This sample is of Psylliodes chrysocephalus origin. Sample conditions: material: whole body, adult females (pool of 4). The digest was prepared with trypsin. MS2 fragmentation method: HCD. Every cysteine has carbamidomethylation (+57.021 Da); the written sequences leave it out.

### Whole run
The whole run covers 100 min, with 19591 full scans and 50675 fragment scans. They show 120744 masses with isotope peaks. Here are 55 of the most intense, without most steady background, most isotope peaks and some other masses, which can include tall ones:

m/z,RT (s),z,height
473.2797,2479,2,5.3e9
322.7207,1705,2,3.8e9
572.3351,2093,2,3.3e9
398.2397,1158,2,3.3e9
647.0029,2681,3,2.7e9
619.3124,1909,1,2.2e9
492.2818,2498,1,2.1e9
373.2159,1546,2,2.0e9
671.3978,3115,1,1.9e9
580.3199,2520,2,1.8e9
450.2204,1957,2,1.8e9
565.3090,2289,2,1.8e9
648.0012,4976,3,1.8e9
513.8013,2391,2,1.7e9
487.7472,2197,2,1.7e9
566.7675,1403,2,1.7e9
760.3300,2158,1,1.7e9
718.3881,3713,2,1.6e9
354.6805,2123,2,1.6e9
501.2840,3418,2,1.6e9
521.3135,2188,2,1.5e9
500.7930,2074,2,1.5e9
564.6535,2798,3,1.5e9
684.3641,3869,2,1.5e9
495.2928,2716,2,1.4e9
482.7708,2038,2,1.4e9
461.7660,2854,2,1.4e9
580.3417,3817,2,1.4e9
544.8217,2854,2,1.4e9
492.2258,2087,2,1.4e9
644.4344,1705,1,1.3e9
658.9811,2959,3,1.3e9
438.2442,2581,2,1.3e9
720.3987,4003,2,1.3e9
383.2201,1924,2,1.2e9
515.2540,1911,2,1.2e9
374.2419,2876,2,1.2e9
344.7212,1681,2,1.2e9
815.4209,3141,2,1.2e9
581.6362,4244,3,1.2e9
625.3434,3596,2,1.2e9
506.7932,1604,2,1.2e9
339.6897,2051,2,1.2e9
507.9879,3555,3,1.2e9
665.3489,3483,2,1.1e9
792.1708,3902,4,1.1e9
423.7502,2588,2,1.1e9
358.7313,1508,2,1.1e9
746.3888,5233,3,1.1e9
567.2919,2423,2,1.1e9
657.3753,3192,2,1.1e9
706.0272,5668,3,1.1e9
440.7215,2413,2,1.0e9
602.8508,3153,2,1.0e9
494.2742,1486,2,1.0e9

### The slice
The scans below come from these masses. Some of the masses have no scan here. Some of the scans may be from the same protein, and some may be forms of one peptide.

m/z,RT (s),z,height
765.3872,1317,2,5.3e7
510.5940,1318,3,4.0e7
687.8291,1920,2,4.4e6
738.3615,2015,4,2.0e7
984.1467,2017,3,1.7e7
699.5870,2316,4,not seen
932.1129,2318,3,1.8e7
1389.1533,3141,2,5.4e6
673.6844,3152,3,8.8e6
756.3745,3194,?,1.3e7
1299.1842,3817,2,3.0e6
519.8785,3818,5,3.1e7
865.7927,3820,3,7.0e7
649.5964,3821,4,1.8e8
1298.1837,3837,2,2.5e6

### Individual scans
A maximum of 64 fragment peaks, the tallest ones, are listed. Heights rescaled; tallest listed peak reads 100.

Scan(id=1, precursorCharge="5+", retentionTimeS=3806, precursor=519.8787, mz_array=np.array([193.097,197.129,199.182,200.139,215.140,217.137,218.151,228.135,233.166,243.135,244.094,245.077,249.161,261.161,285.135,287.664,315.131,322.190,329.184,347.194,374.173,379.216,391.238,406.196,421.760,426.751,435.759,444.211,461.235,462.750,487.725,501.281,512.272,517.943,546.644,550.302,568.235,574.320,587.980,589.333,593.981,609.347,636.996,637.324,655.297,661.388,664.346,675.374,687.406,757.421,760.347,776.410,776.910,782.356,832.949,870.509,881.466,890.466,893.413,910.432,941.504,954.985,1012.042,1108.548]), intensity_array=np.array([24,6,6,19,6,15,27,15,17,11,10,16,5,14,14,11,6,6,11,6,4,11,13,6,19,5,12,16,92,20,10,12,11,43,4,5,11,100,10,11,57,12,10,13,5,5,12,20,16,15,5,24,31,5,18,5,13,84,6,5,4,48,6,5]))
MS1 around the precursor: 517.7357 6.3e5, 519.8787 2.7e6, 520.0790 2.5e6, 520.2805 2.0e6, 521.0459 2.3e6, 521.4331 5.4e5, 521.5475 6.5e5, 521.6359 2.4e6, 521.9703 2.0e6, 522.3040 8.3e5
Interpreted peaks:
internal TL-H2O: 197.129
y2-H2O: 200.139
internal TL: 215.140
y2: 218.151
internal LN: 228.135
internal LE: 243.135
internal NE: 244.094
internal DE: 245.077
y5^2: 287.664
internal NEA: 315.131
y3-H2O: 329.184
y3: 347.194
b6^2: 379.216
b7-H2O^2: 426.751
b7^2: 435.759
y4-NH3: 444.211
y4: 461.235
b13^3: 517.943
b9^2: 550.302
y5: 574.320
b15^3: 593.981
b16^3: 636.996
b16^3 13C: 637.324
b11^2: 675.374
y6: 687.406
b6: 757.421
b13^2: 776.410
b13^2 13C: 776.910
b14^2: 832.949
b7: 870.509
b15-H2O^2: 881.466
b15^2: 890.466
b16^2: 954.985
Peptide call: RKLETELQTLHSDLDELLNEAK [confident, 99%]

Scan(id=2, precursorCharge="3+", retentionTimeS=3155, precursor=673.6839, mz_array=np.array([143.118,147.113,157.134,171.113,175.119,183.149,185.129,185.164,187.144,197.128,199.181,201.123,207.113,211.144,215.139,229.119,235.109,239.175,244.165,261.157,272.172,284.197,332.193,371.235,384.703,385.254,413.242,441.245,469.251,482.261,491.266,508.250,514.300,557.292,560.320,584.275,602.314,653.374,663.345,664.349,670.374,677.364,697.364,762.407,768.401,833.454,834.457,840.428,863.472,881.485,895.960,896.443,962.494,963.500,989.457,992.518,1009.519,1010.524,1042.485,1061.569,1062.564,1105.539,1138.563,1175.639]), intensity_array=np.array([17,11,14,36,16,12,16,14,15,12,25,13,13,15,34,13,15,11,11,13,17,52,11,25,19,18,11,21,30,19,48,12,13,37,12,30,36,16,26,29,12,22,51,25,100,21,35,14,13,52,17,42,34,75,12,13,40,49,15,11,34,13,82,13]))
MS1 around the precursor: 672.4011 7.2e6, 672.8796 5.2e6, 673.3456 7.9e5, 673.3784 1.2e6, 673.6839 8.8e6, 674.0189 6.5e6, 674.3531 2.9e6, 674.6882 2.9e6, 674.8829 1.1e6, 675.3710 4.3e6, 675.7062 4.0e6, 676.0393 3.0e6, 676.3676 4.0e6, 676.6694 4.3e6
Interpreted peaks:
y1: 147.113
internal IA-CO: 157.134
internal IA: 185.129
internal DI-CO: 201.123
internal DI: 229.119
y2: 261.157
y3: 332.193
y7^2: 384.703
internal IALD: 413.242
y8^2: 441.245
y4: 469.251
b5: 557.292
y5: 584.275
b6: 670.374
y6: 697.364
y7: 768.401
y8-H2O: 863.472
y8: 881.485
b8: 896.443
y9-H2O: 992.518
b9: 1009.519
y9: 1010.524
b10: 1138.563
Peptide call: KLEADIN(-nh3)ELEIALDHANK [leaning, 75%]

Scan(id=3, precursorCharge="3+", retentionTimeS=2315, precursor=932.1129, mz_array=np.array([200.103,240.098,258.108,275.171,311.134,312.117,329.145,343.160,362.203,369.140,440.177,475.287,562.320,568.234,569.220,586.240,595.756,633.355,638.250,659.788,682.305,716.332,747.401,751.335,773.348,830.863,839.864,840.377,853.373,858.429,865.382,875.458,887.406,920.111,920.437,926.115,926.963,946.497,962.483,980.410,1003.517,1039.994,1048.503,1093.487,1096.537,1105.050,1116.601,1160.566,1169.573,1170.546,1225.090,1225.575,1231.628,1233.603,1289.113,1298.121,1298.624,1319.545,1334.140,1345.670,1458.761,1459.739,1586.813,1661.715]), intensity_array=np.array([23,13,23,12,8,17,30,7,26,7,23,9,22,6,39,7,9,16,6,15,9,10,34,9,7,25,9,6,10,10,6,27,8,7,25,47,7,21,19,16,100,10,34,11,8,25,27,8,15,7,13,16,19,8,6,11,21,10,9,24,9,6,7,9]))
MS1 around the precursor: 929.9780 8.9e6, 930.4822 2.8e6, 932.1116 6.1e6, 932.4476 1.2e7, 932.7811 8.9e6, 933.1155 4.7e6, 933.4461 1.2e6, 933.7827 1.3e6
Interpreted peaks:
b2: 200.103
internal EQ-H2O: 240.098
internal EQ: 258.108
y3: 275.171
b3-H2O: 311.134
b3-NH3: 312.117
b3: 329.145
internal LND: 343.160
y4: 362.203
b4-NH3: 440.177
y5: 475.287
y6: 562.320
b5-H2O: 568.234
b5-NH3: 569.220
b5: 586.240
b11-H2O^2: 595.756
y7: 633.355
b12-H2O^2: 659.788
b6-NH3: 682.305
b13-H2O^2: 716.332
y8: 747.401
b14-H2O^2: 773.348
b15-H2O^2: 830.863
b15^2: 839.864
b8-H2O: 853.373
y17^2: 858.429
y9: 875.458
b16-H2O^2: 887.406
prec-H2O^3: 926.115
y18^2: 926.963
y10: 946.497
y19^2: 962.483
y11: 1003.517
y21-NH3^2: 1039.994
y21^2: 1048.503
y22-NH3^2: 1096.537
y22^2: 1105.050
y12: 1116.601
y23-H2O^2: 1160.566
y23^2: 1169.573
y24-NH3^2: 1225.090
y13: 1231.628
y24^2: 1233.603
y25^2: 1298.121
y25^2 13C: 1298.624
b12-NH3: 1319.545
y14: 1345.670
y15: 1458.761
y16: 1586.813
b15-NH3: 1661.715
Peptide call: QAEQELGDAHEQLNDLGAQNASLSGAK [confident, 99%]

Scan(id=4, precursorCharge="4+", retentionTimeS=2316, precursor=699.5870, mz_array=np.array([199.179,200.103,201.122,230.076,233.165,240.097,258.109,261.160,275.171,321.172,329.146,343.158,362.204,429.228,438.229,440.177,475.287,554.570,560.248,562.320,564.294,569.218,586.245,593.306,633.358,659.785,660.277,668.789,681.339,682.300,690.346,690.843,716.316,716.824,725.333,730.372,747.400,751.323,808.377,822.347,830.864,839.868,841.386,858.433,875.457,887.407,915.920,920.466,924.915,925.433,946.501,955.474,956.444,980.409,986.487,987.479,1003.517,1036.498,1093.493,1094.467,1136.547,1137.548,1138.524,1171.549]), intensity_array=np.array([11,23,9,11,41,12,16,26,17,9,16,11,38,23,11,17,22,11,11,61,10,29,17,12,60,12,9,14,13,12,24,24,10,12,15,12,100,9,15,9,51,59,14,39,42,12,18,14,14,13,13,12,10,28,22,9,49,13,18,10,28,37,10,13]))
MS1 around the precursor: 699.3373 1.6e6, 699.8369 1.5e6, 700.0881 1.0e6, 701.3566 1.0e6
Interpreted peaks:
b2: 200.103
y2-NH3: 201.122
internal ND: 230.076
internal EQ-H2O: 240.097
internal EQ: 258.109
y3: 275.171
b3: 329.146
y4: 362.204
y9-H2O^2: 429.228
y9^2: 438.229
b4-NH3: 440.177
y5: 475.287
y6: 562.320
b5-NH3: 569.218
b5: 586.245
y7: 633.358
b12-H2O^2: 659.785
b12-NH3^2: 660.277
b12^2: 668.789
b6-NH3: 682.300
b13-NH3^2: 716.824
b13^2: 725.333
y8-NH3: 730.372
y8: 747.400
b15-H2O^2: 830.864
b15^2: 839.868
y17^2: 858.433
y9: 875.457
b16-H2O^2: 887.407
b17-H2O^2: 915.920
b17^2: 924.915
y10: 946.501
y11-NH3: 986.487
y11: 1003.517
Peptide call: QAEQELGDAHEQLNDLGAQNASLSGAK isolated at M+1 [confident, 99%]

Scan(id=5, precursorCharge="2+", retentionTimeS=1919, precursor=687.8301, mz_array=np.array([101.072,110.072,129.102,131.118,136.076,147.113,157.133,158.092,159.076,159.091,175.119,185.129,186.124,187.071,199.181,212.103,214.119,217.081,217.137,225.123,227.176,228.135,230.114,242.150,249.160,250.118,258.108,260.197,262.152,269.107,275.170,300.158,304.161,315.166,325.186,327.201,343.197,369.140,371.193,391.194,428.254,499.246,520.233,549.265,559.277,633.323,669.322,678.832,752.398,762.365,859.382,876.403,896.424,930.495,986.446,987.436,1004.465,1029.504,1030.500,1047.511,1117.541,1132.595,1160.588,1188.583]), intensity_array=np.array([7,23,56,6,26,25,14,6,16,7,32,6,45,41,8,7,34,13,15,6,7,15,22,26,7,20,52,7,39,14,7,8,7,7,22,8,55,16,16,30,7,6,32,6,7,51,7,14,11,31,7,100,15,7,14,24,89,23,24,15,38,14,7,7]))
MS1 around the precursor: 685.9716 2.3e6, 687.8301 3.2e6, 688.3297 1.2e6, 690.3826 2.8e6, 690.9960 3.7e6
Interpreted peaks:
imm. Q: 101.072
internal AL-CO: 157.133
y1-NH3: 158.092
a2: 159.076
y1: 175.119
internal AL: 185.129
b2: 187.071
internal ES: 217.081
a3: 230.114
internal LQ: 242.150
b3: 258.108
y2: 262.152
internal N(deam)AL: 300.158
a4: 343.197
b4: 371.193
y3: 391.194
b5: 499.246
y4: 520.233
y9^2: 559.277
y5: 633.323
prec-H2O^2: 678.832
y6: 762.365
y7-NH3: 859.382
y7: 876.403
y8-H2O: 986.446
y8-NH3: 987.436
y8: 1004.465
y9: 1117.541
y10: 1188.583
Peptide call: AN(deam)ALQNELEESR [confident, 98%]

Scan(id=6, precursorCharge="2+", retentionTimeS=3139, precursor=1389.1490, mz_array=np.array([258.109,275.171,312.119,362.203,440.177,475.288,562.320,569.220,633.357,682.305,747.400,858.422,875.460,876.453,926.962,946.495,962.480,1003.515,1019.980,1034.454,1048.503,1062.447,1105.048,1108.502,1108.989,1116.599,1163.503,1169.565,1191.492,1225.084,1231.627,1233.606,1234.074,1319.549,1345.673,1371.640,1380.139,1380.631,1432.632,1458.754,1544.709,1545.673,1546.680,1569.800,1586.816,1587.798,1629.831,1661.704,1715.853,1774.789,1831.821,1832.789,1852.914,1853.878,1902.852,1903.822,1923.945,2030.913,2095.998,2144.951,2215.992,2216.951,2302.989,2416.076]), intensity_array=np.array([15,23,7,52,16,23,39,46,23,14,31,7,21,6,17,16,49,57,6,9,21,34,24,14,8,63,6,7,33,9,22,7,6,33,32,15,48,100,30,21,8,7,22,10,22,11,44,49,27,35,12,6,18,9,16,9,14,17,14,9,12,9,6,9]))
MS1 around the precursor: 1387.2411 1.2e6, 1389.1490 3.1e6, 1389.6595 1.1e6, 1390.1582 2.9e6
Relative to scan 3, this peptide measures about 17.03 Da lighter. Recurring here: that scan's y15, y16, y18^2, y19^2, y21^2, y22^2, y23^2 and y24^2. Moved by the same mass: that scan's b3 to 312.119, b5 to 569.220.
Interpreted peaks:
internal EQ: 258.109
y3: 275.171
b3: 312.119
y4: 362.203
b4: 440.177
y5: 475.288
y6: 562.320
b5: 569.220
y7: 633.357
b6: 682.305
y8: 747.400
y9: 875.460
y18^2: 926.962
y10: 946.495
y19^2: 962.480
y11: 1003.515
a10: 1034.454
y21^2: 1048.503
b10: 1062.447
y22^2: 1105.048
b21^2: 1108.502
y12: 1116.599
a11: 1163.503
y23^2: 1169.565
b11: 1191.492
y24-NH3^2: 1225.084
y13: 1231.627
y24^2: 1233.606
b12: 1319.549
y14: 1345.673
prec-H2O^2: 1380.139
prec-NH3^2: 1380.631
b13: 1432.632
y15: 1458.754
b14: 1546.680
y16-NH3: 1569.800
y16: 1586.816
b15: 1661.704
y17: 1715.853
b16: 1774.789
b17: 1831.821
y18: 1852.914
b18: 1902.852
y19: 1923.945
b19: 2030.913
y21: 2095.998
b20: 2144.951
b21: 2215.992
Peptide call: (pyro)-QAEQELGDAHEQLNDLGAQNASLSGAK [confident, 99%]

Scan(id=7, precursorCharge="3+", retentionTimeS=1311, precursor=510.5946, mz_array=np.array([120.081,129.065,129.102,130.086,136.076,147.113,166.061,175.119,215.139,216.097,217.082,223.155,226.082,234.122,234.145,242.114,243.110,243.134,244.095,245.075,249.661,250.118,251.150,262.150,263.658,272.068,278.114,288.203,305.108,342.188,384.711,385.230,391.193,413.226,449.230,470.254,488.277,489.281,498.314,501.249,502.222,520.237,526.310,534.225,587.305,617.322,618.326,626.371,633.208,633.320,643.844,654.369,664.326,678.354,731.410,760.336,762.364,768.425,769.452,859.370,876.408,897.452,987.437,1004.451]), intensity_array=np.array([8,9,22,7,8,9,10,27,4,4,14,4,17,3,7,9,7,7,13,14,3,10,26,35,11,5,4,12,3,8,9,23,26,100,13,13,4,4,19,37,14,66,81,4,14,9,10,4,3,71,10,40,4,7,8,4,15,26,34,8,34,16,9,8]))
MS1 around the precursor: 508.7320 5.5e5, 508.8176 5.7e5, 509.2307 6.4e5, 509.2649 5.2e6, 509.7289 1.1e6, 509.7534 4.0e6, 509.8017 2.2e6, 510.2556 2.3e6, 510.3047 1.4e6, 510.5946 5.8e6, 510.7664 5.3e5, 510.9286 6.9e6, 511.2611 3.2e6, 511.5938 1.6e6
Compared with scan 5, the neutral mass is about 155.12 Da heavier. The peaks in common include scan 5's y1, y2, y3, y4, y5, y6 and y7. Shifted by that mass: that scan's b2 to 342.188 (b3 here), b3 to 413.226 (b4 here), b4 to 526.310 (b5 here), b5 to 654.369 (b6 here).
Interpreted peaks:
y1: 175.119
internal EL-CO: 215.139
internal NE-CO: 216.097
internal ES: 217.082
internal NE-H2O: 226.082
internal QN: 243.110
internal EL: 243.134
internal NE: 244.095
y2: 262.150
b5^2: 263.658
b3: 342.188
b7^2: 384.711
a4: 385.230
y3: 391.193
b4: 413.226
b8^2: 449.230
a5: 498.314
y4-H2O: 502.222
y4: 520.237
b5: 526.310
a6: 626.371
y5: 633.320
b6: 654.369
y6: 762.364
y7: 876.408
b8: 897.452
y8-NH3: 987.437
Peptide call: RANALQNELEESR [confident, 99%]

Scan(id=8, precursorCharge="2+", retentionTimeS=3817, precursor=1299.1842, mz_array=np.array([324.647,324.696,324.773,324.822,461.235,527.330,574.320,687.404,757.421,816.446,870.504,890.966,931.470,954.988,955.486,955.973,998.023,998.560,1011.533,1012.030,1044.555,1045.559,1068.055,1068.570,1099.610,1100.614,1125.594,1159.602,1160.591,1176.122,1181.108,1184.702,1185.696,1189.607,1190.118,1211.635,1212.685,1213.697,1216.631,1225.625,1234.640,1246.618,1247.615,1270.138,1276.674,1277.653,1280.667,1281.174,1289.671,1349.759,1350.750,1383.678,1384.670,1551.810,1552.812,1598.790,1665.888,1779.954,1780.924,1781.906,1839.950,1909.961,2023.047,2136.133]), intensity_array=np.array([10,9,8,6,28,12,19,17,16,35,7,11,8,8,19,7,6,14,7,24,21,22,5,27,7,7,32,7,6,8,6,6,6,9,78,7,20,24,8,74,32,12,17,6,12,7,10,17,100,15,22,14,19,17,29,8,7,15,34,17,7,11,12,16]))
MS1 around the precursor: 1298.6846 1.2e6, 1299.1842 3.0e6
Interpreted peaks:
y4: 461.235
b4: 527.330
y5: 574.320
y6: 687.404
b6: 757.421
y7: 816.446
b7: 870.504
b15^2: 890.966
y8: 931.470
b16^2: 955.486
b17^2: 1012.030
y9: 1044.555
y9 13C: 1045.559
b18^2: 1068.570
b9: 1100.614
b19^2: 1125.594
y10: 1159.602
b20-H2O^2: 1181.108
a10: 1185.696
b20^2: 1190.118
y21-H2O^2: 1211.635
b10: 1213.697
b21-H2O^2: 1216.631
b21^2: 1225.625
y11: 1246.618
y11 13C: 1247.615
prec-H2O^2: 1289.671
b11: 1350.750
y12: 1383.678
y12 13C: 1384.670
b13: 1552.812
b14: 1665.888
b15: 1780.924
y16: 1839.950
b16: 1909.961
b17: 2023.047
b18: 2136.133
Peptide call: RKLETELQ(deam)TLHSDLDELLNEAK isolated at M+1 [leaning, 80%] or RKLETELQTLHSDLDELLNEAK isolated at M+2 [doubtful, 10%]

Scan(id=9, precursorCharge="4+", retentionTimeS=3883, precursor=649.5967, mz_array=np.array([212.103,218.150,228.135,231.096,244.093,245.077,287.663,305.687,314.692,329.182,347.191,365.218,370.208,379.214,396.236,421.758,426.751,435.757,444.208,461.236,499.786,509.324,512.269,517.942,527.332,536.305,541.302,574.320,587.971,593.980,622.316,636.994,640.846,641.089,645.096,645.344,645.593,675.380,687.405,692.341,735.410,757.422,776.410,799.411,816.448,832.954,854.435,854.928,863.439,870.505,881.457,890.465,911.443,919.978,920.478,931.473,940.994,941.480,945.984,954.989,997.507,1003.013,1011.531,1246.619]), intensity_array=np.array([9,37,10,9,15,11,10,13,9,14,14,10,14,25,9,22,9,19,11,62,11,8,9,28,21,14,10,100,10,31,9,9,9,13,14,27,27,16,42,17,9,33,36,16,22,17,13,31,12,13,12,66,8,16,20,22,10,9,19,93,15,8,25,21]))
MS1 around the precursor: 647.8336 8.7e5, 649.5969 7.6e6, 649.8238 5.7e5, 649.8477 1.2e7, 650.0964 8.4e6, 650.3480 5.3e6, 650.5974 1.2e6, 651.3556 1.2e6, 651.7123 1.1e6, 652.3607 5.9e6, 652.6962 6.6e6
Same neutral mass as scan 1, at another charge. Recurring here: that scan's b16^2, b16^3, y2, y3, y4, y5, y5^2 and y6.
Interpreted peaks:
y2: 218.150
internal LN: 228.135
internal ET: 231.096
internal NE: 244.093
internal DE: 245.077
y5^2: 287.663
b5-H2O^2: 305.687
b5^2: 314.692
y3-H2O: 329.182
y3: 347.191
b6-H2O^2: 370.208
b6^2: 379.214
b7-H2O^2: 426.751
b7^2: 435.757
y4-NH3: 444.208
y4: 461.236
b8^2: 499.786
b4-H2O: 509.324
b13^3: 517.942
b4: 527.332
b9-H2O^2: 541.302
y5: 574.320
b15^3: 593.980
b16^3: 636.994
prec-H2O^4: 645.096
prec-NH3^4: 645.344
prec-NH3^4 13C: 645.593
b11^2: 675.380
y6: 687.405
y12^2: 692.341
b6: 757.422
b13^2: 776.410
y14^2: 799.411
y7: 816.448
b14^2: 832.954
y15-H2O^2: 854.435
y15-NH3^2: 854.928
y15^2: 863.439
b7: 870.505
b15-H2O^2: 881.457
b15^2: 890.465
y16^2: 919.978
y16^2 13C: 920.478
y8: 931.473
b16-H2O^2: 945.984
b16^2: 954.989
b17-NH3^2: 1003.013
b17^2: 1011.531
y11: 1246.619
Peptide call: RKLETELQTLHSDLDELLNEAK [confident, 99%]

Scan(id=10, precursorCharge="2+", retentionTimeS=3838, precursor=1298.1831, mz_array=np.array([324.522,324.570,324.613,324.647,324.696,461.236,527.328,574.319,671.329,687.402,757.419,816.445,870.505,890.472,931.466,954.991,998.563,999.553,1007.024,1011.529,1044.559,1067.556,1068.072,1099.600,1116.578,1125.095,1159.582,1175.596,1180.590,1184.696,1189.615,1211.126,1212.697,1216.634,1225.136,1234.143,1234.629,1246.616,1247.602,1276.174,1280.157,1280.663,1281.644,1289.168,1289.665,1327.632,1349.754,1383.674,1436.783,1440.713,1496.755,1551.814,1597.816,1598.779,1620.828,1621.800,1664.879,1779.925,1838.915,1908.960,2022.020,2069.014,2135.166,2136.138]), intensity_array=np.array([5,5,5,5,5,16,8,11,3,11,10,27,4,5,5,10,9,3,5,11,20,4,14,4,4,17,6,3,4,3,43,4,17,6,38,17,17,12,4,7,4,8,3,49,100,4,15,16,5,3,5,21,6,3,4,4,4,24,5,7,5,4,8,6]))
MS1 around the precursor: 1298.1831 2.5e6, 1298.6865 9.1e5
Same neutral mass as scan 1, at another charge. Shared peaks include that scan's b6, b7, b15^2, b16^2, y4, y5 and y6.
Interpreted peaks:
y4: 461.236
b4: 527.328
y5: 574.319
y6: 687.402
b6: 757.419
y7: 816.445
b7: 870.505
b15^2: 890.472
y8: 931.466
b16^2: 954.991
b8: 998.563
b17^2: 1011.529
y9: 1044.559
b18^2: 1068.072
b9: 1099.600
b19-NH3^2: 1116.578
b19^2: 1125.095
y10: 1159.582
a10: 1184.696
b20^2: 1189.615
y21-H2O^2: 1211.126
b10: 1212.697
b21-NH3^2: 1216.634
b21^2: 1225.136
y11: 1246.616
prec-H2O^2: 1289.168
prec-NH3^2: 1289.665
b11: 1349.754
y12: 1383.674
b12: 1436.783
y13: 1496.755
b13: 1551.814
y14: 1597.816
b14: 1664.879
b15: 1779.925
b16: 1908.960
y18: 2069.014
Peptide call: RKLETELQTLHSDLDELLNEAK [confident, 99%]

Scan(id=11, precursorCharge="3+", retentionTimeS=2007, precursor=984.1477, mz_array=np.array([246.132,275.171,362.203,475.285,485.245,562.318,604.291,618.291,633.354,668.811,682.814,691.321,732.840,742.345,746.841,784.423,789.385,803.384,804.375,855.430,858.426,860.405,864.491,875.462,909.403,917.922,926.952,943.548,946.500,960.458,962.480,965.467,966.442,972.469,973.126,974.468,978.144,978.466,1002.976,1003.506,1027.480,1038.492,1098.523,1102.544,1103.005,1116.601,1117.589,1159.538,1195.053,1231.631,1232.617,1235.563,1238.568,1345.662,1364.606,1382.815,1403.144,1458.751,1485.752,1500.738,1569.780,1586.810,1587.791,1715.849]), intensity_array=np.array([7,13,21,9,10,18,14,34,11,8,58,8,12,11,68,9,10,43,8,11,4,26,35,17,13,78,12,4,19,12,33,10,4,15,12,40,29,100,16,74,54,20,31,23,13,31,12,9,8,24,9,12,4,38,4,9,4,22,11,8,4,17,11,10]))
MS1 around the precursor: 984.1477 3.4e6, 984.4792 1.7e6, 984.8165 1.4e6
Against scan 3, this peptide measures about 156.10 Da heavier. The peaks in common include scan 3's y12, y13, y14, y15, y16, y17^2, y18^2 and y19^2. Moved by the same mass, divided by the ion's charge: scan 3's b3 to 485.245 (b4 here), b5 to 742.345 (b6 here), b15^2 to 917.922 (b16^2 here).
Interpreted peaks:
y3: 275.171
y4: 362.203
y5: 475.285
b4: 485.245
y6: 562.318
b11^2: 618.291
y7: 633.354
b12^2: 682.814
b6: 742.345
b13^2: 746.841
b14^2: 803.384
b7: 855.430
y17^2: 858.426
b15^2: 860.405
y9: 875.462
b16-NH3^2: 909.403
b16^2: 917.922
y18^2: 926.952
y10: 946.500
y19^2: 962.480
b17-H2O^2: 965.467
b17^2: 974.468
prec-H2O^3: 978.144
prec-NH3^3: 978.466
b18^2: 1002.976
y11: 1003.506
b9: 1027.480
b19^2: 1038.492
b10: 1098.523
y12: 1116.601
b21^2: 1159.538
b22^2: 1195.053
y13: 1231.631
b11: 1235.563
b23^2: 1238.568
y14: 1345.662
b12: 1364.606
y15: 1458.751
y16-NH3: 1569.780
y16: 1586.810
y17: 1715.849
Peptide call: RQAEQELGDAHEQLNDLGAQNASLSGAK [confident, 99%]

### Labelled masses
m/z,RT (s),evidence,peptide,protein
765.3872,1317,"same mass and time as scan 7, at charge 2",RANALQNELEESR,"Myosin heavy chain, muscle (A0A9P0CBR1)"
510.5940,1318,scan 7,RANALQNELEESR,"Myosin heavy chain, muscle (A0A9P0CBR1)"
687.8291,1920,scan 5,AN(deam)ALQNELEESR,"Myosin heavy chain, muscle (A0A9P0CBR1)"
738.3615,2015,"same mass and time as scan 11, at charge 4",RQAEQELGDAHEQLNDLGAQNASLSGAK,"Myosin heavy chain, muscle (A0A9P0CBR1)"
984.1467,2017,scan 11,RQAEQELGDAHEQLNDLGAQNASLSGAK,"Myosin heavy chain, muscle (A0A9P0CBR1)"
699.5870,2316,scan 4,QAEQELGDAHEQLNDLGAQNASLSGAK isolated at M+1,"Myosin heavy chain, muscle (A0A9P0CBR1)"
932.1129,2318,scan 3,QAEQELGDAHEQLNDLGAQNASLSGAK,"Myosin heavy chain, muscle (A0A9P0CBR1)"
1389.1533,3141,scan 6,(pyro)-QAEQELGDAHEQLNDLGAQNASLSGAK,"Myosin heavy chain, muscle (A0A9P0CBR1)"
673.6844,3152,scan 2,KLEADIN(-nh3)ELEIALDHANK (uncertain),"Myosin heavy chain, muscle (A0A9P0CBR1), if the peptide is right"
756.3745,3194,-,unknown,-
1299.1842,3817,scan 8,RKLETELQ(deam)TLHSDLDELLNEAK isolated at M+1 (uncertain),"Myosin heavy chain, muscle (A0A9P0CBR1)"
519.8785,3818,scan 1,RKLETELQTLHSDLDELLNEAK,"Myosin heavy chain, muscle (A0A9P0CBR1)"
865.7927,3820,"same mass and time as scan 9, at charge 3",RKLETELQTLHSDLDELLNEAK,"Myosin heavy chain, muscle (A0A9P0CBR1)"
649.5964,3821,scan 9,RKLETELQTLHSDLDELLNEAK,"Myosin heavy chain, muscle (A0A9P0CBR1)"
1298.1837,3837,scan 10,RKLETELQTLHSDLDELLNEAK,"Myosin heavy chain, muscle (A0A9P0CBR1)"

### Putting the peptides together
- Scans 1, 3, 4, 5, 6, 7, 8, 9, 10 and 11: 5 peptides of Myosin heavy chain, muscle (PSYICH_LOCUS1747, A0A9P0CBR1). These scans cover residues 1674-1686 and 1697-1746 of its 1962 residues. Scan 2 may belong here too.